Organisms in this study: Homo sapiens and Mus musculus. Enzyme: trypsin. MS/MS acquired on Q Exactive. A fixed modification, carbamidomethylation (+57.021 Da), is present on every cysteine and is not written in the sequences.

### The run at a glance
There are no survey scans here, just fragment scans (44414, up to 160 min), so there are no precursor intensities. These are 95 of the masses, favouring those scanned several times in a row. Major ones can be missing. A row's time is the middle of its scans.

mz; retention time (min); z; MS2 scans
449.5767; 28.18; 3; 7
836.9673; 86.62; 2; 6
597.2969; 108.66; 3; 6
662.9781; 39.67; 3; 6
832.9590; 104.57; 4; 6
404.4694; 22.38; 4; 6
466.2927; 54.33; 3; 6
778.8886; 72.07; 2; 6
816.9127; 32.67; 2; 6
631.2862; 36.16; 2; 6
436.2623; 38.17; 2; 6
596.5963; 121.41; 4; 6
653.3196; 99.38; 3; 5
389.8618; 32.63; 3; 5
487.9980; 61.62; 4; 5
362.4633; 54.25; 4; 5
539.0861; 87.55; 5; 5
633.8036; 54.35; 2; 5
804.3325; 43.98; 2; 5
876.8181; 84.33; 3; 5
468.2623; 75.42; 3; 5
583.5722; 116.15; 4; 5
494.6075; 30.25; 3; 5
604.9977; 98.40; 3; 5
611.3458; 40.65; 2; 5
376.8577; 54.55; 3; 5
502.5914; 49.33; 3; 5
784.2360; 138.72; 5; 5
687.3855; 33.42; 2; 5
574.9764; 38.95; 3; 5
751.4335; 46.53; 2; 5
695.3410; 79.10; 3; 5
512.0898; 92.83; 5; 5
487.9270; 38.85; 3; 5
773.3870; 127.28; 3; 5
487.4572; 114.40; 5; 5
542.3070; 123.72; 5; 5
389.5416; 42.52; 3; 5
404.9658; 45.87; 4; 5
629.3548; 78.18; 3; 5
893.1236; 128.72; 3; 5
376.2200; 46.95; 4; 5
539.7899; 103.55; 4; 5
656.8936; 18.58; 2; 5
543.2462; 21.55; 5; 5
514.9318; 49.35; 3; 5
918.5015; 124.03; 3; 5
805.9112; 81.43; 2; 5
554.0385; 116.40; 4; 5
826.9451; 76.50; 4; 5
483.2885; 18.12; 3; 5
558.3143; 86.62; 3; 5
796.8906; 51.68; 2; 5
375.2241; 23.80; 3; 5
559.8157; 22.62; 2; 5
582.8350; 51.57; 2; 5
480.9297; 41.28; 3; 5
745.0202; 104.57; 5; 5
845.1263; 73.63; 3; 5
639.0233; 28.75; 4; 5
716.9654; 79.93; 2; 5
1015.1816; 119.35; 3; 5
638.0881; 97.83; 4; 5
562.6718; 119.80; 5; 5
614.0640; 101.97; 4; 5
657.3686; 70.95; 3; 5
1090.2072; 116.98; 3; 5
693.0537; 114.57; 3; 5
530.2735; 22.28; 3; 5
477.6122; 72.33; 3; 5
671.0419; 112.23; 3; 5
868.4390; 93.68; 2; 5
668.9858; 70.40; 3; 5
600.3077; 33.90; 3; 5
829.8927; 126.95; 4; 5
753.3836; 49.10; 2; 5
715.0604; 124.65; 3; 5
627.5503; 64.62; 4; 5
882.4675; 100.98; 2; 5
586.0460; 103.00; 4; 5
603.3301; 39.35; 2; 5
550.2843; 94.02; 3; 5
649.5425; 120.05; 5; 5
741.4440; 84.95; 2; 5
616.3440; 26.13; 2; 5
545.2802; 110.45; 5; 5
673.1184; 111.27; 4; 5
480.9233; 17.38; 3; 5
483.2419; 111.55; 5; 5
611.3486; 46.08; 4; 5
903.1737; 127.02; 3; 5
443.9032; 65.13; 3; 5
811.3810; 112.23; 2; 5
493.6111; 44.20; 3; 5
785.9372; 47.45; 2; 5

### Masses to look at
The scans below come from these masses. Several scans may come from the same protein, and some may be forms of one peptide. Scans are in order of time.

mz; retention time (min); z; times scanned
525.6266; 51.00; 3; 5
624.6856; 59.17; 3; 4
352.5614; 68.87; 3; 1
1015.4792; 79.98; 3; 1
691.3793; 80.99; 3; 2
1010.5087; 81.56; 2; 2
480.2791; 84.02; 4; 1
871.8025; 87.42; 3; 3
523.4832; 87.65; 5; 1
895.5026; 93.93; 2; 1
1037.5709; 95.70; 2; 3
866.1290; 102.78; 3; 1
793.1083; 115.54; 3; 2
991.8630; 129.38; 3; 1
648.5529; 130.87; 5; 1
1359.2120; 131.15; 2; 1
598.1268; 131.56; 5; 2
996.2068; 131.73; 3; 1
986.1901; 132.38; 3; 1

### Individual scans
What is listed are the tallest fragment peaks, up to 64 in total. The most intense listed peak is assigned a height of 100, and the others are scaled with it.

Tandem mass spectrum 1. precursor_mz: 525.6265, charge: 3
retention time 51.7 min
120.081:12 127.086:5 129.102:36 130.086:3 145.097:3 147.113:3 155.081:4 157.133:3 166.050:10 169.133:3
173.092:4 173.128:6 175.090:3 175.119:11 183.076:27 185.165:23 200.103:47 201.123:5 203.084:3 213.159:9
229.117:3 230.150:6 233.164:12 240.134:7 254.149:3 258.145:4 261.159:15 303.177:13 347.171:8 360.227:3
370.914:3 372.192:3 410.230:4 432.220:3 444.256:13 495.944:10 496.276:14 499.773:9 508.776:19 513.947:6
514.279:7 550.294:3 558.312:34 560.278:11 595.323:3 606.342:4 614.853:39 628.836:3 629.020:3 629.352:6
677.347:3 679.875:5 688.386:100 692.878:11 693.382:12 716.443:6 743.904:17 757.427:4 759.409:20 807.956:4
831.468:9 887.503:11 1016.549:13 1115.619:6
Shortlist: {"AQFLVEKAKQEQR": "firm"}
From: Prohibitin-2 (PHB2, Q99623)
Fragment matches:
120.081:12[F immonium] 127.086:5[?] 129.102:36[?] 130.086:3[?] 145.097:3[?] 147.113:3[?] 155.081:4[?] 157.133:3[?] 166.050:10[?] 169.133:3[?]
173.092:4[?] 173.128:6[?] 175.090:3[?] 175.119:11[y(1)] 183.076:27[b(2)-17] 185.165:23[internal LV-28] 200.103:47[b(2)] 201.123:5[internal VE-28] 203.084:3[?] 213.159:9[internal LV]
229.117:3[internal VE] 230.150:6[internal EK-28] 233.164:12[internal FL-28] 240.134:7[internal EK-18] 254.149:3[?] 258.145:4[internal EK] 261.159:15[internal FL] 303.177:13[y(2)] 347.171:8[b(3)] 360.227:3[internal FLV]
370.914:3[?] 372.192:3[?] 410.230:4[?] 432.220:3[y(3)] 444.256:13[b(8)^2] 495.944:10[?] 496.276:14[?] 499.773:9[y(8)-18^2] 508.776:19[y(8)^2] 513.947:6[?]
514.279:7[?] 550.294:3[?] 558.312:34[y(9)^2] 560.278:11[y(4)] 595.323:3[?] 606.342:4[y(10)-17^2] 614.853:39[y(10)^2] 628.836:3[?] 629.020:3[?] 629.352:6[?]
677.347:3[?] 679.875:5[y(11)-17^2] 688.386:100[?] 692.878:11[?] 693.382:12[?] 716.443:6[?] 743.904:17[y(12)-17^2] 757.427:4[?] 759.409:20[y(6)] 807.956:4[?]
831.468:9[?] 887.503:11[b(8)] 1016.549:13[y(8)] 1115.619:6[y(9)]

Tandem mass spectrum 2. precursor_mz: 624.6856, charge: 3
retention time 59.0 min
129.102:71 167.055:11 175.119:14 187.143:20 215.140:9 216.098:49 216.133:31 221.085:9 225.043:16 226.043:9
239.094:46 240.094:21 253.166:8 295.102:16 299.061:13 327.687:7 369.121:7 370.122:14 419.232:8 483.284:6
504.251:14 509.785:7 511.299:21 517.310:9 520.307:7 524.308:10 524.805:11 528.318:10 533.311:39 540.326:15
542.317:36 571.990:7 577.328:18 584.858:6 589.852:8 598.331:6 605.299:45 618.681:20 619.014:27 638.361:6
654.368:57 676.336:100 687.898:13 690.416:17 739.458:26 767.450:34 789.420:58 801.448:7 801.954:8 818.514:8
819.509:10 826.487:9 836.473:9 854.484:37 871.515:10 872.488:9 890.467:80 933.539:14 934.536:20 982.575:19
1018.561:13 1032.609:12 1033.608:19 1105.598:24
Shortlist: {"IRAAQNISKTIATSQNR": "firm"}
From: Prohibitin-2 (PHB2, Q99623)
Fragment matches:
129.102:71[?] 167.055:11[?] 175.119:14[y(1)] 187.143:20[internal TI-28] 215.140:9[internal TI] 216.098:49[internal SQ] 216.133:31[internal SK] 221.085:9[?] 225.043:16[?] 226.043:9[?]
239.094:46[?] 240.094:21[?] 253.166:8[b(2)-17] 295.102:16[?] 299.061:13[?] 327.687:7[b(6)^2] 369.121:7[?] 370.122:14[?] 419.232:8[b(8)-17^2] 483.284:6[b(9)-17^2]
504.251:14[y(4)] 509.785:7[y(9)^2] 511.299:21[?] 517.310:9[?] 520.307:7[?] 524.308:10[?] 524.805:11[?] 528.318:10[?] 533.311:39[b(10)-18^2] 540.326:15[b(5)]
542.317:36[b(10)^2] 571.990:7[?] 577.328:18[?] 584.858:6[?] 589.852:8[b(11)-18^2] 598.331:6[?] 605.299:45[y(5)] 618.681:20[parent-18^3] 619.014:27[parent-17^3] 638.361:6[?]
654.368:57[b(6)] 676.336:100[y(6)] 687.898:13[?] 690.416:17[?] 739.458:26[a(7)] 767.450:34[b(7)] 789.420:58[y(7)] 801.448:7[?] 801.954:8[?] 818.514:8[?]
819.509:10[?] 826.487:9[a(8)] 836.473:9[b(8)-18] 854.484:37[b(8)] 871.515:10[?] 872.488:9[?] 890.467:80[y(8)] 933.539:14[?] 934.536:20[?] 982.575:19[b(9)]
1018.561:13[y(9)] 1032.609:12[?] 1033.608:19[?] 1105.598:24[y(10)]

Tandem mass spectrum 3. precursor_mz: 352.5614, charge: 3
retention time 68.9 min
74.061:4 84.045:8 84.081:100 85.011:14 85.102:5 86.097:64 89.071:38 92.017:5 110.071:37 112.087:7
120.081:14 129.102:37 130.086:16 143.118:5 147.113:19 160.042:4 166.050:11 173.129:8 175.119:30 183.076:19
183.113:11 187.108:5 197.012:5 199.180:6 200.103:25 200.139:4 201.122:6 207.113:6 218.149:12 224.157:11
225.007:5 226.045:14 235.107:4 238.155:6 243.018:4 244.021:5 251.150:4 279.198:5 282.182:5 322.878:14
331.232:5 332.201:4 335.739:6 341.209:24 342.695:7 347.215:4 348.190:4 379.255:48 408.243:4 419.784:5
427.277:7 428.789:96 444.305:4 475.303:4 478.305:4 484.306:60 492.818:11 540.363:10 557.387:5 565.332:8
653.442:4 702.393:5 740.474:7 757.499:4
Shortlist: {"AQVSLLIRR": "firm"}
From: Prohibitin-2 (PHB2, Q99623)
Fragment matches:
74.061:4[?] 84.045:8[Q-17 immonium] 84.081:100[?] 85.011:14[?] 85.102:5[?] 86.097:64[L/I immonium] 89.071:38[?] 92.017:5[?] 110.071:37[?] 112.087:7[R-17 immonium]
120.081:14[?] 129.102:37[?] 130.086:16[?] 143.118:5[?] 147.113:19[?] 160.042:4[?] 166.050:11[?] 173.129:8[internal SL-28] 175.119:30[y(1)] 183.076:19[b(2)-17]
183.113:11[internal SL-18] 187.108:5[internal VS] 197.012:5[?] 199.180:6[?] 200.103:25[b(2)] 200.139:4[?] 201.122:6[internal SL] 207.113:6[?] 218.149:12[?] 224.157:11[?]
225.007:5[?] 226.045:14[?] 235.107:4[?] 238.155:6[?] 243.018:4[?] 244.021:5[?] 251.150:4[?] 279.198:5[y(4)^2] 282.182:5[?] 322.878:14[?]
331.232:5[?] 332.201:4[?] 335.739:6[y(5)^2] 341.209:24[?] 342.695:7[?] 347.215:4[?] 348.190:4[?] 379.255:48[y(6)^2] 408.243:4[?] 419.784:5[y(7)-18^2]
427.277:7[y(3)-17] 428.789:96[y(7)^2] 444.305:4[y(3)] 475.303:4[?] 478.305:4[?] 484.306:60[y(8)-17^2] 492.818:11[y(8)^2] 540.363:10[y(4)-17] 557.387:5[y(4)] 565.332:8[?]
653.442:4[y(5)-17] 702.393:5[?] 740.474:7[y(6)-17] 757.499:4[y(6)]
Probable second peptide in the scan: KLLHSFLAK, 3+, precursor 352.89. Ions: y(1) 147.113, y(2) 218.149, y(3) 331.232, y(4) 478.305, y(5) 565.332, y(6) 702.393

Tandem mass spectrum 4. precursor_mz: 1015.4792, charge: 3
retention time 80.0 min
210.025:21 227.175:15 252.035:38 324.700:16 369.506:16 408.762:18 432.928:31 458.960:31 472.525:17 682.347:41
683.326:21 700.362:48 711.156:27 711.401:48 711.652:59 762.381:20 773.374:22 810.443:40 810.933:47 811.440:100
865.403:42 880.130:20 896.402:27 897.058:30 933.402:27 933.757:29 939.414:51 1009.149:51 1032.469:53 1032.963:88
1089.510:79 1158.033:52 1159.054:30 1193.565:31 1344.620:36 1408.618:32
Shortlist: none found

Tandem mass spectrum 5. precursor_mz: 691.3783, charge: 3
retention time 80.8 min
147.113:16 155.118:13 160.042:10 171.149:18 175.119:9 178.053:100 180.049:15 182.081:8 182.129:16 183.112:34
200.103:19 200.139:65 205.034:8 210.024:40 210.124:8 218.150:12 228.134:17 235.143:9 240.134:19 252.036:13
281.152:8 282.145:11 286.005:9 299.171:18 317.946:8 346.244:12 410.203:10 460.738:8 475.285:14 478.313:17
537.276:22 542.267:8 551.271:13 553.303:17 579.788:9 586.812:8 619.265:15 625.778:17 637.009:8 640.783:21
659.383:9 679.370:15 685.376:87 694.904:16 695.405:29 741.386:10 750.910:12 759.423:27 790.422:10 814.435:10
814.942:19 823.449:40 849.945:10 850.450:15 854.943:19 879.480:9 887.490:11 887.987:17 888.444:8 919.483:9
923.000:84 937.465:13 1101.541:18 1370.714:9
Shortlist: {"QVAQQEAQRAQFLVEKAK": "firm"}
From: Prohibitin-2 (PHB2, Q99623)
Fragment matches:
147.113:16[y(1)] 155.118:13[?] 160.042:10[?] 171.149:18[?] 175.119:9[?] 178.053:100[?] 180.049:15[?] 182.081:8[?] 182.129:16[?] 183.112:34[?]
200.103:19[internal AQ] 200.139:65[a(2)] 205.034:8[?] 210.024:40[?] 210.124:8[b(2)-18] 218.150:12[y(2)] 228.134:17[b(2)] 235.143:9[?] 240.134:19[?] 252.036:13[?]
281.152:8[?] 282.145:11[b(3)-17] 286.005:9[?] 299.171:18[b(3)] 317.946:8[?] 346.244:12[y(3)] 410.203:10[b(4)-17] 460.738:8[?] 475.285:14[y(4)] 478.313:17[?]
537.276:22[b(5)-18] 542.267:8[?] 551.271:13[?] 553.303:17[?] 579.788:9[?] 586.812:8[?] 619.265:15[?] 625.778:17[?] 637.009:8[?] 640.783:21[?]
659.383:9[y(11)^2] 679.370:15[?] 685.376:87[parent-18^3] 694.904:16[y(12)^2] 695.405:29[?] 741.386:10[?] 750.910:12[y(13)-17^2] 759.423:27[y(13)^2] 790.422:10[b(14)-18^2] 814.435:10[?]
814.942:19[y(14)-17^2] 823.449:40[y(14)^2] 849.945:10[?] 850.450:15[?] 854.943:19[b(15)-18^2] 879.480:9[?] 887.490:11[?] 887.987:17[?] 888.444:8[?] 919.483:9[b(16)-17^2]
923.000:84[y(16)^2] 937.465:13[?] 1101.541:18[?] 1370.714:9[?]

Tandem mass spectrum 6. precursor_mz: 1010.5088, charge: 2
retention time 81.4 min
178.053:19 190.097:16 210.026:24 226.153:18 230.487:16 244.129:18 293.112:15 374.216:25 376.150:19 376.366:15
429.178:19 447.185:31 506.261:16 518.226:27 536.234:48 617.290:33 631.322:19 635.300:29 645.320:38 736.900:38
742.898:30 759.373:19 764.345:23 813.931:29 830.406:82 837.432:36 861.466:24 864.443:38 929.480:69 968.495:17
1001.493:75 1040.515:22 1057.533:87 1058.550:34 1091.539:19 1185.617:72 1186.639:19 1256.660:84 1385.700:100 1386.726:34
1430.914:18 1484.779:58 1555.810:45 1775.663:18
Shortlist: {"EYTAAVEAKQVAQQEAQR": "firm"}
From: Prohibitin-2 (PHB2, Q99623)
Fragment matches:
178.053:19[?] 190.097:16[?] 210.026:24[?] 226.153:18[?] 230.487:16[?] 244.129:18[internal TAA] 293.112:15[b(2)] 374.216:25[y(3)] 376.150:19[b(3)-18] 376.366:15[?]
429.178:19[?] 447.185:31[b(4)-18] 506.261:16[?] 518.226:27[b(5)-18] 536.234:48[b(5)] 617.290:33[b(6)-18] 631.322:19[y(5)] 635.300:29[b(6)] 645.320:38[?] 736.900:38[?]
742.898:30[y(13)^2] 759.373:19[y(6)] 764.345:23[b(7)] 813.931:29[y(15)^2] 830.406:82[y(7)] 837.432:36[?] 861.466:24[?] 864.443:38[y(16)^2] 929.480:69[y(8)] 968.495:17[?]
1001.493:75[parent-18^2] 1040.515:22[y(9)-17] 1057.533:87[y(9)] 1058.550:34[?] 1091.539:19[b(10)] 1185.617:72[y(10)] 1186.639:19[?] 1256.660:84[y(11)] 1385.700:100[y(12)] 1386.726:34[?]
1430.914:18[?] 1484.779:58[y(13)] 1555.810:45[y(14)] 1775.663:18[?]

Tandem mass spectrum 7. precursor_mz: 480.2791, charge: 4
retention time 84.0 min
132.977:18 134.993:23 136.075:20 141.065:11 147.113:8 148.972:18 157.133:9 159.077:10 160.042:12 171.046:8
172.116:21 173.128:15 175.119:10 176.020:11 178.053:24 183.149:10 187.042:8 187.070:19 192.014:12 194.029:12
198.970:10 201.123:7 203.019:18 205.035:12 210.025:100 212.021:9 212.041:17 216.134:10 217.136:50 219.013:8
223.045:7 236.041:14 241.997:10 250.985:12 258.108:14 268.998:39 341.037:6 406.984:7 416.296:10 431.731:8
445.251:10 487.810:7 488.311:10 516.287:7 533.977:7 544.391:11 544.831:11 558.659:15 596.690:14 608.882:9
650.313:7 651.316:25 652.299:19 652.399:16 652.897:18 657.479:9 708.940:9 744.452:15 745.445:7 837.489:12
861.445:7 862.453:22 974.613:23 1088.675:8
Shortlist: {"MLGEALSKNPGYIKLRK": "firm"}
From: Prohibitin-2 (PHB2, Q99623)
Fragment matches:
132.977:18[?] 134.993:23[?] 136.075:20[Y immonium] 141.065:11[?] 147.113:8[y(1)] 148.972:18[?] 157.133:9[?] 159.077:10[?] 160.042:12[?] 171.046:8[?]
172.116:21[?] 173.128:15[?] 175.119:10[?] 176.020:11[?] 178.053:24[?] 183.149:10[?] 187.042:8[?] 187.070:19[?] 192.014:12[?] 194.029:12[?]
198.970:10[?] 201.123:7[?] 203.019:18[?] 205.035:12[?] 210.025:100[?] 212.021:9[?] 212.041:17[?] 216.134:10[?] 217.136:50[a(2)] 219.013:8[?]
223.045:7[?] 236.041:14[?] 241.997:10[?] 250.985:12[?] 258.108:14[internal GEA] 268.998:39[?] 341.037:6[?] 406.984:7[?] 416.296:10[y(3)] 431.731:8[?]
445.251:10[?] 487.810:7[y(8)^2] 488.311:10[?] 516.287:7[?] 533.977:7[?] 544.391:11[y(4)] 544.831:11[y(9)^2] 558.659:15[y(15)^3] 596.690:14[?] 608.882:9[y(10)^2]
650.313:7[?] 651.316:25[?] 652.299:19[?] 652.399:16[y(11)^2] 652.897:18[y(11)^2 13C] 657.479:9[y(5)] 708.940:9[y(12)^2] 744.452:15[y(13)^2] 745.445:7[?] 837.489:12[y(15)^2]
861.445:7[?] 862.453:22[?] 974.613:23[y(8)] 1088.675:8[y(9)]

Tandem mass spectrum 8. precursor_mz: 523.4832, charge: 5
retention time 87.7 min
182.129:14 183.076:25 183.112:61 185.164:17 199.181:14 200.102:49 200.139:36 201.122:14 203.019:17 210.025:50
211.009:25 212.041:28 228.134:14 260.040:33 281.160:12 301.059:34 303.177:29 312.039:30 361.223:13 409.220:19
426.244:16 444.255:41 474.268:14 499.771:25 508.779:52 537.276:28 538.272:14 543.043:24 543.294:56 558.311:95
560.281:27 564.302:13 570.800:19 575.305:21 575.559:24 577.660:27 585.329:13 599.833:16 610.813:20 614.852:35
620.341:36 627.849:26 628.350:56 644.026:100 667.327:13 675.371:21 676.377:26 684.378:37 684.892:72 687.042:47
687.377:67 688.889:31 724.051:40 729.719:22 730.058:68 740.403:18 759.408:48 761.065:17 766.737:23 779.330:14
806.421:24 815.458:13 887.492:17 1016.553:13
Compared with scan 5, this peptide measures about 541.27 Da heavier. The peaks in common include scan 5's b(2). Shifted by that mass: scan 5's y(2) to 759.408 (y(6) here), y(3) to 887.492 (y(7) here), y(4) to 1016.553 (y(8) here).
Shortlist: {"QVAQQEAQRAQFLVEKAKQEQR": "firm"}
From: Prohibitin-2 (PHB2, Q99623)
Fragment matches:
182.129:14[?] 183.076:25[?] 183.112:61[?] 185.164:17[?] 199.181:14[?] 200.102:49[?] 200.139:36[a(2)] 201.122:14[?] 203.019:17[?] 210.025:50[?]
211.009:25[?] 212.041:28[?] 228.134:14[b(2)] 260.040:33[?] 281.160:12[b(3)-18] 301.059:34[?] 303.177:29[y(2)] 312.039:30[?] 361.223:13[?] 409.220:19[b(4)-18]
426.244:16[?] 444.255:41[y(7)^2] 474.268:14[?] 499.771:25[y(8)-18^2] 508.779:52[y(8)^2] 537.276:28[b(5)-18] 538.272:14[b(5)-17] 543.043:24[?] 543.294:56[?] 558.311:95[y(9)^2]
560.281:27[y(4)] 564.302:13[?] 570.800:19[?] 575.305:21[?] 575.559:24[?] 577.660:27[y(14)^3] 585.329:13[?] 599.833:16[?] 610.813:20[b(11)-18^2] 614.852:35[y(10)^2]
620.341:36[y(15)^3] 627.849:26[?] 628.350:56[?] 644.026:100[y(16)^3] 667.327:13[?] 675.371:21[?] 676.377:26[?] 684.378:37[?] 684.892:72[?] 687.042:47[y(17)^3]
687.377:67[y(17)^3 13C] 688.889:31[?] 724.051:40[?] 729.719:22[y(18)^3] 730.058:68[?] 740.403:18[?] 759.408:48[y(6)] 761.065:17[?] 766.737:23[?] 779.330:14[?]
806.421:24[?] 815.458:13[?] 887.492:17[y(7)] 1016.553:13[y(8)]

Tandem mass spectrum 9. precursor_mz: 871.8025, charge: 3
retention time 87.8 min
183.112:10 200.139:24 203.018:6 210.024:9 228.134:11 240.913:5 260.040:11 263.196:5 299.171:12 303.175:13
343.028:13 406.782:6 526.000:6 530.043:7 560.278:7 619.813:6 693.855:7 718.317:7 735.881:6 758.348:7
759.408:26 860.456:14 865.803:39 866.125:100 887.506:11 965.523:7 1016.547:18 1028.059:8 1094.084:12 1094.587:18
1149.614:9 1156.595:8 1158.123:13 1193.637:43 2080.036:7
The same neutral mass as scan 8, in a different charge state and at about the same time. The peaks in common include that scan's b(2), y(2), y(4), y(6), y(7) and y(8).
Shortlist: {"QVAQQEAQRAQFLVEKAKQEQR": "good"}
From: Prohibitin-2 (PHB2, Q99623)
Fragment matches:
183.112:10[?] 200.139:24[a(2)] 203.018:6[?] 210.024:9[?] 228.134:11[b(2)] 240.913:5[?] 260.040:11[?] 263.196:5[?] 299.171:12[b(3)] 303.175:13[y(2)]
343.028:13[?] 406.782:6[?] 526.000:6[?] 530.043:7[?] 560.278:7[y(4)] 619.813:6[b(11)^2] 693.855:7[?] 718.317:7[?] 735.881:6[?] 758.348:7[?]
759.408:26[y(6)] 860.456:14[?] 865.803:39[parent-18^3] 866.125:100[parent-17^3] 887.506:11[y(7)] 965.523:7[y(16)^2] 1016.547:18[y(8)] 1028.059:8[?] 1094.084:12[y(18)^2] 1094.587:18[y(18)^2 13C]
1149.614:9[y(19)-17^2] 1156.595:8[?] 1158.123:13[y(19)^2] 1193.637:43[y(20)^2] 2080.036:7[?]

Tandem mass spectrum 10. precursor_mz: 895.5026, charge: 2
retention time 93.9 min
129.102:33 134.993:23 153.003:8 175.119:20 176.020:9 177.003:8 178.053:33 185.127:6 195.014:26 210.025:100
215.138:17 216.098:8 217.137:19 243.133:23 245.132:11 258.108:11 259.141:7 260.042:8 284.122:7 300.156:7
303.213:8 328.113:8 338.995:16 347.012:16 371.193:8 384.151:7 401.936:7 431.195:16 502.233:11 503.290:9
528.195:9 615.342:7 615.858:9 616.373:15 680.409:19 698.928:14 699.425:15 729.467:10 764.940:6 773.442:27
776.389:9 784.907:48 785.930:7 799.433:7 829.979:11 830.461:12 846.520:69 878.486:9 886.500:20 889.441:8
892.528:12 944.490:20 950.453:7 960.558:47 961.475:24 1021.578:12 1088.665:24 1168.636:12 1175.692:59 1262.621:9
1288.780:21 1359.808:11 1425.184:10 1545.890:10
Relative to scan 7, the neutral mass is about 128.10 Da lighter. Shifted by that mass, divided by the ion's charge: scan 7's y(8) to 846.520 (y(7) here), y(9) to 960.558 (y(8) here), y(13)^2 to 680.409 (y(12)^2 here), y(15)^2 to 773.442 (y(14)^2 here).
Shortlist: {"MLGEALSKNPGYIKLR": "firm"}
From: Prohibitin-2 (PHB2, Q99623)
Fragment matches:
129.102:33[?] 134.993:23[?] 153.003:8[?] 175.119:20[y(1)] 176.020:9[?] 177.003:8[?] 178.053:33[?] 185.127:6[?] 195.014:26[?] 210.025:100[?]
215.138:17[?] 216.098:8[?] 217.137:19[a(2)] 243.133:23[?] 245.132:11[b(2)] 258.108:11[internal GEA] 259.141:7[?] 260.042:8[?] 284.122:7[?] 300.156:7[internal LGE]
303.213:8[?] 328.113:8[?] 338.995:16[?] 347.012:16[?] 371.193:8[internal LGEA] 384.151:7[?] 401.936:7[?] 431.195:16[b(4)] 502.233:11[b(5)] 503.290:9[?]
528.195:9[?] 615.342:7[?] 615.858:9[?] 616.373:15[?] 680.409:19[y(12)^2] 698.928:14[?] 699.425:15[?] 729.467:10[?] 764.940:6[?] 773.442:27[y(14)^2]
776.389:9[?] 784.907:48[?] 785.930:7[?] 799.433:7[b(15)-18^2] 829.979:11[y(15)^2] 830.461:12[?] 846.520:69[y(7)] 878.486:9[?] 886.500:20[parent-18^2] 889.441:8[?]
892.528:12[?] 944.490:20[b(9)] 950.453:7[?] 960.558:47[y(8)] 961.475:24[?] 1021.578:12[?] 1088.665:24[y(9)] 1168.636:12[?] 1175.692:59[y(10)] 1262.621:9[?]
1288.780:21[y(11)] 1359.808:11[y(12)] 1425.184:10[?] 1545.890:10[y(14)]

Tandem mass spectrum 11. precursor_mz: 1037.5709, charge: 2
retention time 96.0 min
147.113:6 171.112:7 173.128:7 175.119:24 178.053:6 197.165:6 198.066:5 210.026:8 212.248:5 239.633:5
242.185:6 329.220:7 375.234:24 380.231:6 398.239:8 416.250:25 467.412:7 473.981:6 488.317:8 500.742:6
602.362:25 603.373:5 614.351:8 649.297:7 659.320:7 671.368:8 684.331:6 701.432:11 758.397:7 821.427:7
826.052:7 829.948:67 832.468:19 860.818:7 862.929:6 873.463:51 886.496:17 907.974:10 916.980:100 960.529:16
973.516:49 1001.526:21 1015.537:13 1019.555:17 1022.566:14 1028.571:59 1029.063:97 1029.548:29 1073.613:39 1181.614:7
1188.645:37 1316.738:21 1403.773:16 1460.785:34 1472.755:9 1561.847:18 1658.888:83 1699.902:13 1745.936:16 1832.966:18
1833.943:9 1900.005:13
Shortlist: {"KISSPTGSKDLQMVNISLR": "firm"}
From: Prohibitin-2 (PHB2, Q99623)
Fragment matches:
147.113:6[?] 171.112:7[?] 173.128:7[?] 175.119:24[y(1)] 178.053:6[?] 197.165:6[?] 198.066:5[?] 210.026:8[?] 212.248:5[?] 239.633:5[?]
242.185:6[b(2)] 329.220:7[b(3)] 375.234:24[y(3)] 380.231:6[?] 398.239:8[b(4)-18] 416.250:25[b(4)] 467.412:7[?] 473.981:6[?] 488.317:8[y(4)] 500.742:6[?]
602.362:25[y(5)] 603.373:5[?] 614.351:8[b(6)] 649.297:7[?] 659.320:7[?] 671.368:8[b(7)] 684.331:6[?] 701.432:11[y(6)] 758.397:7[b(8)] 821.427:7[y(15)-17^2]
826.052:7[?] 829.948:67[y(15)^2] 832.468:19[y(7)] 860.818:7[?] 862.929:6[?] 873.463:51[y(16)^2] 886.496:17[b(9)] 907.974:10[y(17)-18^2] 916.980:100[y(17)^2] 960.529:16[y(8)]
973.516:49[y(18)^2] 1001.526:21[b(10)] 1015.537:13[?] 1019.555:17[?] 1022.566:14[?] 1028.571:59[parent-18^2] 1029.063:97[parent-17^2] 1029.548:29[?] 1073.613:39[y(9)] 1181.614:7[?]
1188.645:37[y(10)] 1316.738:21[y(11)] 1403.773:16[y(12)] 1460.785:34[y(13)] 1472.755:9[b(14)] 1561.847:18[y(14)] 1658.888:83[y(15)] 1699.902:13[b(16)] 1745.936:16[y(16)] 1832.966:18[y(17)]
1833.943:9[?] 1900.005:13[b(18)]

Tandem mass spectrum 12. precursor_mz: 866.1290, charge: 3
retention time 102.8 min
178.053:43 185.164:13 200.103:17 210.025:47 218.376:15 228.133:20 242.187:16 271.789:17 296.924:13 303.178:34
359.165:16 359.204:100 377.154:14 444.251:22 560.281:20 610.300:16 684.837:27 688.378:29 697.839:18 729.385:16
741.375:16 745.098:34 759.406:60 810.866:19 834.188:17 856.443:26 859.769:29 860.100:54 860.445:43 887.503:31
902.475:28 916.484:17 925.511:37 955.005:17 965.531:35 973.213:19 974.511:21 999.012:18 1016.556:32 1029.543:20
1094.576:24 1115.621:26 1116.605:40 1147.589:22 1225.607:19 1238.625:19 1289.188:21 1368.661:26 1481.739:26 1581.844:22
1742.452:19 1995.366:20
Relative to scan 8, the neutral mass is about 17.01 Da lighter. Recurring here: scan 8's y(2), y(4), y(6), y(7), y(7)^2 and y(8).
Shortlist: {"[Gln->pyro-Glu]-QVAQQEAQRAQFLVEKAKQEQR": "good"}
From: Prohibitin-2 (PHB2, Q99623)
Fragment matches:
178.053:43[?] 185.164:13[?] 200.103:17[?] 210.025:47[?] 218.376:15[?] 228.133:20[?] 242.187:16[?] 271.789:17[?] 296.924:13[?] 303.178:34[y(2)]
359.165:16[?] 359.204:100[?] 377.154:14[?] 444.251:22[y(7)^2] 560.281:20[y(4)] 610.300:16[?] 684.837:27[b(12)^2] 688.378:29[y(5)] 697.839:18[?] 729.385:16[?]
741.375:16[b(13)^2] 745.098:34[?] 759.406:60[y(6)] 810.866:19[?] 834.188:17[?] 856.443:26[?] 859.769:29[?] 860.100:54[?] 860.445:43[parent-17^3] 887.503:31[y(7)]
902.475:28[?] 916.484:17[?] 925.511:37[?] 955.005:17[b(17)^2] 965.531:35[y(16)^2] 973.213:19[?] 974.511:21[?] 999.012:18[?] 1016.556:32[y(8)] 1029.543:20[?]
1094.576:24[?] 1115.621:26[y(9)] 1116.605:40[?] 1147.589:22[b(20)^2] 1225.607:19[?] 1238.625:19[?] 1289.188:21[?] 1368.661:26[b(12)] 1481.739:26[b(13)] 1581.844:22[?]
1742.452:19[?] 1995.366:20[?]

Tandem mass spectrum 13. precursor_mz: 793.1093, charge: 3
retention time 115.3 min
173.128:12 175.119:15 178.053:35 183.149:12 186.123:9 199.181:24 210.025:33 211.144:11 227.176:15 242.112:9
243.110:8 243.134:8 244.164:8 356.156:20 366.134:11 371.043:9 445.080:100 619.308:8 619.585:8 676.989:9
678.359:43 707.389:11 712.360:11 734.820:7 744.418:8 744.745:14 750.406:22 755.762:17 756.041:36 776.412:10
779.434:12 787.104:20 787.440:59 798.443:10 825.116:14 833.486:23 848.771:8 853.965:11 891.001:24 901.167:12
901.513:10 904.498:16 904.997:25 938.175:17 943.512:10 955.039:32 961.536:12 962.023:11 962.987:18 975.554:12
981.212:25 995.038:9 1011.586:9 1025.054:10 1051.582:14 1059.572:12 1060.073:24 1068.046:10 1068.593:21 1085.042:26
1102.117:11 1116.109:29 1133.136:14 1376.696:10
Shortlist: {"[Acetyl]-AQNLKDLAGRLPAGPRGMGTALK": "good"}
From: Prohibitin-2 (PHB2, Q99623)
Fragment matches:
173.128:12[?] 175.119:15[?] 178.053:35[?] 183.149:12[?] 186.123:9[?] 199.181:24[?] 210.025:33[?] 211.144:11[?] 227.176:15[?] 242.112:9[b(2)]
243.110:8[?] 243.134:8[?] 244.164:8[?] 356.156:20[b(3)] 366.134:11[?] 371.043:9[?] 445.080:100[?] 619.308:8[?] 619.585:8[?] 676.989:9[?]
678.359:43[?] 707.389:11[?] 712.360:11[b(6)] 734.820:7[?] 744.418:8[?] 744.745:14[?] 750.406:22[?] 755.762:17[?] 756.041:36[?] 776.412:10[?]
779.434:12[?] 787.104:20[parent-18^3] 787.440:59[parent-17^3] 798.443:10[?] 825.116:14[?] 833.486:23[y(17)^2] 848.771:8[?] 853.965:11[?] 891.001:24[y(18)^2] 901.167:12[?]
901.513:10[?] 904.498:16[?] 904.997:25[?] 938.175:17[?] 943.512:10[?] 955.039:32[y(19)^2] 961.536:12[?] 962.023:11[?] 962.987:18[?] 975.554:12[?]
981.212:25[?] 995.038:9[?] 1011.586:9[y(20)^2] 1025.054:10[?] 1051.582:14[?] 1059.572:12[b(21)^2] 1060.073:24[y(21)-17^2] 1068.046:10[?] 1068.593:21[y(21)^2] 1085.042:26[?]
1102.117:11[?] 1116.109:29[b(22)^2] 1133.136:14[?] 1376.696:10[?]

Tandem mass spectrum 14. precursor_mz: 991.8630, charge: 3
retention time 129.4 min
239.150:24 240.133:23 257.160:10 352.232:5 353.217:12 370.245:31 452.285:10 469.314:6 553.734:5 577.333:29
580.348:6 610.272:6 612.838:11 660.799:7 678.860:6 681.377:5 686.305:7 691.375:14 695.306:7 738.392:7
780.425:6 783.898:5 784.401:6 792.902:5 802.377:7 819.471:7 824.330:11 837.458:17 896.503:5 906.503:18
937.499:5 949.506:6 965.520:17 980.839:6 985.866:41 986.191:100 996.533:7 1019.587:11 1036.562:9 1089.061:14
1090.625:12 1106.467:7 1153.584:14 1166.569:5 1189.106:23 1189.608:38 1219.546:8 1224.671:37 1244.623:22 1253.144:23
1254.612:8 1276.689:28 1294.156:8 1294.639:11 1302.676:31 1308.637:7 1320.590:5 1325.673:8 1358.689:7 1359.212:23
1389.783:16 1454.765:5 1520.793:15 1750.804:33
Shortlist: {"QKIVQAEGEAEAAKMLGEALSKNPGYIK": "firm"}
From: Prohibitin-2 (PHB2, Q99623)
Fragment matches:
239.150:24[b(2)-18] 240.133:23[b(2)-17] 257.160:10[b(2)] 352.232:5[b(3)-18] 353.217:12[b(3)-17] 370.245:31[b(3)] 452.285:10[b(4)-17] 469.314:6[b(4)] 553.734:5[?] 577.333:29[y(5)]
580.348:6[b(5)-17] 610.272:6[?] 612.838:11[?] 660.799:7[?] 678.860:6[?] 681.377:5[?] 686.305:7[?] 691.375:14[y(6)] 695.306:7[?] 738.392:7[?]
780.425:6[b(7)-17] 783.898:5[b(15)-18^2] 784.401:6[b(15)-17^2] 792.902:5[b(15)^2] 802.377:7[?] 819.471:7[y(7)] 824.330:11[?] 837.458:17[?] 896.503:5[?] 906.503:18[y(8)]
937.499:5[?] 949.506:6[?] 965.520:17[?] 980.839:6[?] 985.866:41[parent-18^3] 986.191:100[parent-17^3] 996.533:7[?] 1019.587:11[y(9)] 1036.562:9[?] 1089.061:14[y(21)^2]
1090.625:12[y(10)] 1106.467:7[?] 1153.584:14[y(22)^2] 1166.569:5[b(11)-17] 1189.106:23[y(23)^2] 1189.608:38[y(23)^2 13C] 1219.546:8[?] 1224.671:37[?] 1244.623:22[y(24)-17^2] 1253.144:23[y(24)^2]
1254.612:8[?] 1276.689:28[y(12)] 1294.156:8[y(25)-17^2] 1294.639:11[?] 1302.676:31[y(25)^2] 1308.637:7[b(13)-17] 1320.590:5[?] 1325.673:8[b(13)] 1358.689:7[?] 1359.212:23[y(26)^2]
1389.783:16[y(13)] 1454.765:5[?] 1520.793:15[y(14)] 1750.804:33[?]
Probable second peptide in the scan: SGRFSCEPAGGLTSLTEPPKGPGFGVQAGL, 3+, precursor 992.16. Ions: b(7) 824.330, b(11) 1106.467, b(12) 1219.546, y(13) 1224.671, b(13) 1320.590, y(15) 1454.765, b(17) 1750.804

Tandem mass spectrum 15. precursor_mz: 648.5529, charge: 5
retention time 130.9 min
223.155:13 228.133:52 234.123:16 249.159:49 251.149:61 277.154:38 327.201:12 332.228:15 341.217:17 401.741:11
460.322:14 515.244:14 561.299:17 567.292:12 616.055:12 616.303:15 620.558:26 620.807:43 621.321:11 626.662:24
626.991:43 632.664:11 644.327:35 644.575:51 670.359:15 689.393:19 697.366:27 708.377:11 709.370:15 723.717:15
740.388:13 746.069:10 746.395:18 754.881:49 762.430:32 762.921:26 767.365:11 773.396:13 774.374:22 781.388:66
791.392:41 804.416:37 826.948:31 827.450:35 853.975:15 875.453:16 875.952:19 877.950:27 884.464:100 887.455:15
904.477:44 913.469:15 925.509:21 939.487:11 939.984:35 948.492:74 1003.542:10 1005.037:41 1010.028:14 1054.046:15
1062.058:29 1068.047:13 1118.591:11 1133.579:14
Shortlist: {"IYLTADNLVLNLQDESFTRGSDSLIKGKK": "good"}
From: Prohibitin-2 (PHB2, Q99623)
Fragment matches:
223.155:13[?] 228.133:52[internal NL] 234.123:16[?] 249.159:49[a(2)] 251.149:61[?] 277.154:38[b(2)] 327.201:12[internal NLV] 332.228:15[y(3)] 341.217:17[internal LNL] 401.741:11[?]
460.322:14[y(4)] 515.244:14[?] 561.299:17[?] 567.292:12[?] 616.055:12[?] 616.303:15[?] 620.558:26[?] 620.807:43[?] 621.321:11[?] 626.662:24[?]
626.991:43[?] 632.664:11[y(17)^3] 644.327:35[?] 644.575:51[?] 670.359:15[y(18)^3] 689.393:19[?] 697.366:27[?] 708.377:11[y(19)^3] 709.370:15[?] 723.717:15[?]
740.388:13[?] 746.069:10[y(20)^3] 746.395:18[?] 754.881:49[?] 762.430:32[y(14)^2] 762.921:26[?] 767.365:11[?] 773.396:13[?] 774.374:22[b(7)-17] 781.388:66[?]
791.392:41[b(7)] 804.416:37[?] 826.948:31[y(15)^2] 827.450:35[y(15)^2 13C] 853.975:15[?] 875.453:16[y(16)-18^2] 875.952:19[y(16)-17^2] 877.950:27[?] 884.464:100[y(16)^2] 887.455:15[b(8)-17]
904.477:44[b(8)] 913.469:15[?] 925.509:21[?] 939.487:11[y(17)-18^2] 939.984:35[y(17)-17^2] 948.492:74[y(17)^2] 1003.542:10[b(9)] 1005.037:41[y(18)^2] 1010.028:14[?] 1054.046:15[?]
1062.058:29[y(19)^2] 1068.047:13[?] 1118.591:11[y(20)^2] 1133.579:14[?]

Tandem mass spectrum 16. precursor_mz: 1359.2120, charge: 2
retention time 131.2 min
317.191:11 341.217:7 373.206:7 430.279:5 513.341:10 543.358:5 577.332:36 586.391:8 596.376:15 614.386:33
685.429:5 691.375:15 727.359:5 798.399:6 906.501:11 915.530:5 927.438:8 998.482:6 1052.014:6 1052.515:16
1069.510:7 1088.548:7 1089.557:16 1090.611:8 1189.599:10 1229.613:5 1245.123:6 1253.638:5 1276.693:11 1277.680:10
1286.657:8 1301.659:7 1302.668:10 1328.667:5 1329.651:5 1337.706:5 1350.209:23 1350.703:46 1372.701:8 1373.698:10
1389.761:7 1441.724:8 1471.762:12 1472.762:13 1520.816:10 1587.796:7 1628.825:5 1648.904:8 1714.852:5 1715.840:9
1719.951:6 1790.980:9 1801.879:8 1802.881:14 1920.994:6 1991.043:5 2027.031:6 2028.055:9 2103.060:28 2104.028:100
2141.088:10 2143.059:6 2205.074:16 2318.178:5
Compared with scan 14, this peptide measures about 256.16 Da lighter. Shared peaks include scan 14's y(5), y(6), y(8), y(10), y(12), y(13), y(14) and y(25)^2. Shifted by that mass: that scan's b(13) to 1069.510 (b(11) here).
Shortlist: {"IVQAEGEAEAAKMLGEALSKNPGYIK": "firm"}
From: Prohibitin-2 (PHB2, Q99623)
Fragment matches:
317.191:11[?] 341.217:7[b(3)] 373.206:7[?] 430.279:5[?] 513.341:10[?] 543.358:5[?] 577.332:36[y(5)] 586.391:8[?] 596.376:15[?] 614.386:33[?]
685.429:5[?] 691.375:15[y(6)] 727.359:5[b(7)] 798.399:6[b(8)] 906.501:11[y(8)] 915.530:5[?] 927.438:8[b(9)] 998.482:6[b(10)] 1052.014:6[?] 1052.515:16[?]
1069.510:7[b(11)] 1088.548:7[?] 1089.557:16[?] 1090.611:8[y(10)] 1189.599:10[?] 1229.613:5[b(24)^2] 1245.123:6[?] 1253.638:5[?] 1276.693:11[y(12)] 1277.680:10[?]
1286.657:8[?] 1301.659:7[?] 1302.668:10[y(25)^2] 1328.667:5[b(13)] 1329.651:5[?] 1337.706:5[?] 1350.209:23[parent-18^2] 1350.703:46[parent-17^2] 1372.701:8[?] 1373.698:10[?]
1389.761:7[y(13)] 1441.724:8[b(14)] 1471.762:12[?] 1472.762:13[?] 1520.816:10[y(14)] 1587.796:7[?] 1628.825:5[?] 1648.904:8[y(15)] 1714.852:5[?] 1715.840:9[?]
1719.951:6[y(16)] 1790.980:9[y(17)] 1801.879:8[?] 1802.881:14[?] 1920.994:6[?] 1991.043:5[y(19)] 2027.031:6[b(20)] 2028.055:9[?] 2103.060:28[y(20)-17] 2104.028:100[?]
2141.088:10[b(21)] 2143.059:6[?] 2205.074:16[?] 2318.178:5[?]

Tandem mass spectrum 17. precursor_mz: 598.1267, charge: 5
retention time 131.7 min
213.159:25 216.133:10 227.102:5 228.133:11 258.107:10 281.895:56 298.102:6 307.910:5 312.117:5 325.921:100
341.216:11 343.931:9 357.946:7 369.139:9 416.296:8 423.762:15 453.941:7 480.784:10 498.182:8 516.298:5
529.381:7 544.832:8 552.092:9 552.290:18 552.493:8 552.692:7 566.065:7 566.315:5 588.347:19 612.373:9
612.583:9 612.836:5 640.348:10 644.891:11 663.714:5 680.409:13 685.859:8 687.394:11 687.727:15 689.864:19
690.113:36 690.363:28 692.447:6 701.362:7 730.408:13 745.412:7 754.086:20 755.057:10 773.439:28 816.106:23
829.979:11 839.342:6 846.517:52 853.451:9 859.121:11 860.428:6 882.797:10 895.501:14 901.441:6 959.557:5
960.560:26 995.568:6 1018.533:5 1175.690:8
Relative to scan 16, the neutral mass is about 269.19 Da heavier. The peaks in common include scan 16's b(3). Moved by the same mass: that scan's y(5) to 846.517 (y(7) here), y(6) to 960.560 (y(8) here), y(8) to 1175.690 (y(10) here).
Shortlist: {"IVQAEGEAEAAKMLGEALSKNPGYIKLR": "firm"}
From: Prohibitin-2 (PHB2, Q99623)
Fragment matches:
213.159:25[b(2)] 216.133:10[internal SK] 227.102:5[?] 228.133:11[internal VQ] 258.107:10[internal AEG] 281.895:56[?] 298.102:6[?] 307.910:5[?] 312.117:5[?] 325.921:100[?]
341.216:11[b(3)] 343.931:9[?] 357.946:7[?] 369.139:9[?] 416.296:8[y(3)] 423.762:15[y(7)^2] 453.941:7[y(12)^3] 480.784:10[y(8)^2] 498.182:8[?] 516.298:5[?]
529.381:7[y(4)] 544.832:8[y(9)^2] 552.092:9[?] 552.290:18[?] 552.493:8[?] 552.692:7[?] 566.065:7[?] 566.315:5[?] 588.347:19[y(10)^2] 612.373:9[?]
612.583:9[?] 612.836:5[?] 640.348:10[?] 644.891:11[y(11)^2] 663.714:5[y(18)^3] 680.409:13[y(12)^2] 685.859:8[?] 687.394:11[y(19)^3] 687.727:15[y(19)^3 13C] 689.864:19[?]
690.113:36[?] 690.363:28[?] 692.447:6[y(5)] 701.362:7[?] 730.408:13[y(20)^3] 745.412:7[?] 754.086:20[y(21)^3] 755.057:10[?] 773.439:28[y(14)^2] 816.106:23[y(23)^3]
829.979:11[y(15)^2] 839.342:6[?] 846.517:52[y(7)] 853.451:9[?] 859.121:11[y(24)^3] 860.428:6[?] 882.797:10[y(25)^3] 895.501:14[y(16)^2] 901.441:6[?] 959.557:5[y(17)^2]
960.560:26[y(8)] 995.568:6[?] 1018.533:5[?] 1175.690:8[y(10)]

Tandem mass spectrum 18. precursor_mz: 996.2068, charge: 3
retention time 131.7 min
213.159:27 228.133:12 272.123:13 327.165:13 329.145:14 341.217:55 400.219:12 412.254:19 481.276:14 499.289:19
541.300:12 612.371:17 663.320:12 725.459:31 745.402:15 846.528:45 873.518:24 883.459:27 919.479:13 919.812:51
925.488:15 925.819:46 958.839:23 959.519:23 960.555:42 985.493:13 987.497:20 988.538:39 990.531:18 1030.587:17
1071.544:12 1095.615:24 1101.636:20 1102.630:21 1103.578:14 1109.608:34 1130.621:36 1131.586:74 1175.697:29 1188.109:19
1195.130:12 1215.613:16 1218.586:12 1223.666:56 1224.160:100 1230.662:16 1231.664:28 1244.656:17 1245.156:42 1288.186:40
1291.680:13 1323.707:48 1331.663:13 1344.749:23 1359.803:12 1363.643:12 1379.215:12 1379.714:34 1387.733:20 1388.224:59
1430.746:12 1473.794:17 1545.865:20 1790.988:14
Same neutral mass as scan 17, at another charge and at about the same time. The peaks in common include scan 17's b(2), b(3), y(7), y(8) and y(10).
Shortlist: {"IVQAEGEAEAAKMLGEALSKNPGYIKLR": "good"}
From: Prohibitin-2 (PHB2, Q99623)
Fragment matches:
213.159:27[b(2)] 228.133:12[?] 272.123:13[internal AEA] 327.165:13[?] 329.145:14[internal QAE] 341.217:55[b(3)] 400.219:12[internal EAAK] 412.254:19[b(4)] 481.276:14[?] 499.289:19[?]
541.300:12[b(5)] 612.371:17[?] 663.320:12[?] 725.459:31[?] 745.402:15[?] 846.528:45[y(7)] 873.518:24[?] 883.459:27[?] 919.479:13[?] 919.812:51[?]
925.488:15[y(26)^3] 925.819:46[y(26)^3 13C] 958.839:23[?] 959.519:23[?] 960.555:42[y(8)] 985.493:13[?] 987.497:20[?] 988.538:39[?] 990.531:18[parent-17^3] 1030.587:17[y(19)^2]
1071.544:12[?] 1095.615:24[?] 1101.636:20[?] 1102.630:21[?] 1103.578:14[?] 1109.608:34[?] 1130.621:36[y(21)^2] 1131.586:74[?] 1175.697:29[y(10)] 1188.109:19[?]
1195.130:12[y(22)^2] 1215.613:16[?] 1218.586:12[?] 1223.666:56[y(23)^2] 1224.160:100[y(23)^2 13C] 1230.662:16[?] 1231.664:28[?] 1244.656:17[?] 1245.156:42[?] 1288.186:40[y(24)^2]
1291.680:13[?] 1323.707:48[y(25)^2] 1331.663:13[?] 1344.749:23[?] 1359.803:12[y(12)] 1363.643:12[?] 1379.215:12[y(26)-17^2] 1379.714:34[y(26)-17^2 13C] 1387.733:20[y(26)^2] 1388.224:59[y(26)^2 13C]
1430.746:12[?] 1473.794:17[?] 1545.865:20[y(14)] 1790.988:14[?]

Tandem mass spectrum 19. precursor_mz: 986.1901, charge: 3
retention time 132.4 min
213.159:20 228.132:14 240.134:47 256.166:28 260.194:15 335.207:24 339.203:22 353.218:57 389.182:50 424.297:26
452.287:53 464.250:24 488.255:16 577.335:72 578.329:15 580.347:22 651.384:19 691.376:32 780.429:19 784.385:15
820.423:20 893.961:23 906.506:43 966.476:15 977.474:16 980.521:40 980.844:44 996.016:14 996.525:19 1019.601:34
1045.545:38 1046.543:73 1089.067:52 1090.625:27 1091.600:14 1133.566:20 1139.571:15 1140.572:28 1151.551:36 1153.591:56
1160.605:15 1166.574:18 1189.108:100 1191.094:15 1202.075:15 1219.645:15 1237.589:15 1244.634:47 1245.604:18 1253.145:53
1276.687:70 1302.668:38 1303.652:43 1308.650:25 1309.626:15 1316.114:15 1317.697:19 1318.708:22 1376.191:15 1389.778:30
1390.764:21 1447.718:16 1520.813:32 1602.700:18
Relative to scan 14, this peptide measures about 17.02 Da lighter. Shared peaks include scan 14's y(12), y(13), y(14), y(21)^2, y(22)^2, y(23)^2, y(24)^2 and y(25)^2. Shifted by that mass, divided by the ion's charge: that scan's b(2) to 240.134, b(3) to 353.218, b(4) to 452.287, b(13) to 1308.650, b(15)^2 to 784.385.
Shortlist: {"[Gln->pyro-Glu]-QKIVQAEGEAEAAKMLGEALSKNPGYIK": "firm"}
From: Prohibitin-2 (PHB2, Q99623)
Fragment matches:
213.159:20[internal IV] 228.132:14[internal VQ] 240.134:47[b(2)] 256.166:28[?] 260.194:15[y(2)] 335.207:24[b(3)-18] 339.203:22[?] 353.218:57[b(3)] 389.182:50[?] 424.297:26[?]
452.287:53[b(4)] 464.250:24[?] 488.255:16[?] 577.335:72[y(5)] 578.329:15[?] 580.347:22[b(5)] 651.384:19[b(6)] 691.376:32[y(6)] 780.429:19[b(7)] 784.385:15[b(15)^2]
820.423:20[b(8)-17] 893.961:23[?] 906.506:43[y(8)] 966.476:15[b(9)] 977.474:16[?] 980.521:40[parent-17^3] 980.844:44[?] 996.016:14[y(19)^2] 996.525:19[y(19)^2 13C] 1019.601:34[y(9)]
1045.545:38[?] 1046.543:73[?] 1089.067:52[y(21)^2] 1090.625:27[y(10)] 1091.600:14[?] 1133.566:20[?] 1139.571:15[?] 1140.572:28[?] 1151.551:36[?] 1153.591:56[y(22)^2]
1160.605:15[?] 1166.574:18[b(11)] 1189.108:100[y(23)^2] 1191.094:15[?] 1202.075:15[?] 1219.645:15[y(11)] 1237.589:15[b(12)] 1244.634:47[y(24)-17^2] 1245.604:18[?] 1253.145:53[y(24)^2]
1276.687:70[y(12)] 1302.668:38[y(25)^2] 1303.652:43[?] 1308.650:25[b(13)] 1309.626:15[?] 1316.114:15[?] 1317.697:19[?] 1318.708:22[?] 1376.191:15[?] 1389.778:30[y(13)]
1390.764:21[?] 1447.718:16[?] 1520.813:32[y(14)] 1602.700:18[?]

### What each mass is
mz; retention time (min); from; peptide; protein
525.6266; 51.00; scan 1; AQFLVEKAKQEQR; PHB2
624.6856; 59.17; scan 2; IRAAQNISKTIATSQNR; PHB2
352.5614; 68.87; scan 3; AQVSLLIRR; PHB2
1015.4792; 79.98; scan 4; unlabelled; -
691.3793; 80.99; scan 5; QVAQQEAQRAQFLVEKAK; PHB2
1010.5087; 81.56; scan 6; EYTAAVEAKQVAQQEAQR; PHB2
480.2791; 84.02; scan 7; MLGEALSKNPGYIKLRK; PHB2
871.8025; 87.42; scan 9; QVAQQEAQRAQFLVEKAKQEQR; PHB2
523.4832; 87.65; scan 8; QVAQQEAQRAQFLVEKAKQEQR; PHB2
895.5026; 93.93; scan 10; MLGEALSKNPGYIKLR; PHB2
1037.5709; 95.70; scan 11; KISSPTGSKDLQMVNISLR; PHB2
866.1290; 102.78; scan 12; [Gln->pyro-Glu]-QVAQQEAQRAQFLVEKAKQEQR; PHB2
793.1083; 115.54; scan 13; [Acetyl]-AQNLKDLAGRLPAGPRGMGTALK; PHB2
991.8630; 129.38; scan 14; QKIVQAEGEAEAAKMLGEALSKNPGYIK; PHB2
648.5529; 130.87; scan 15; IYLTADNLVLNLQDESFTRGSDSLIKGKK; PHB2
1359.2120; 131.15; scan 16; IVQAEGEAEAAKMLGEALSKNPGYIK; PHB2
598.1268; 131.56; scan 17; IVQAEGEAEAAKMLGEALSKNPGYIKLR; PHB2
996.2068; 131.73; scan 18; IVQAEGEAEAAKMLGEALSKNPGYIKLR; PHB2
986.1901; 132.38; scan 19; [Gln->pyro-Glu]-QKIVQAEGEAEAAKMLGEALSKNPGYIK; PHB2

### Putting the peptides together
- Scans 1, 2, 3, 5, 6, 7, 8, 9, 10, 11, 12, 13, 14, 15, 16, 17, 18 and 19: 14 peptides of Prohibitin-2 (PHB2, Q99623). These scans cover residues 2-24, 89-107, 158-166 and 192-299 of its 299 residues.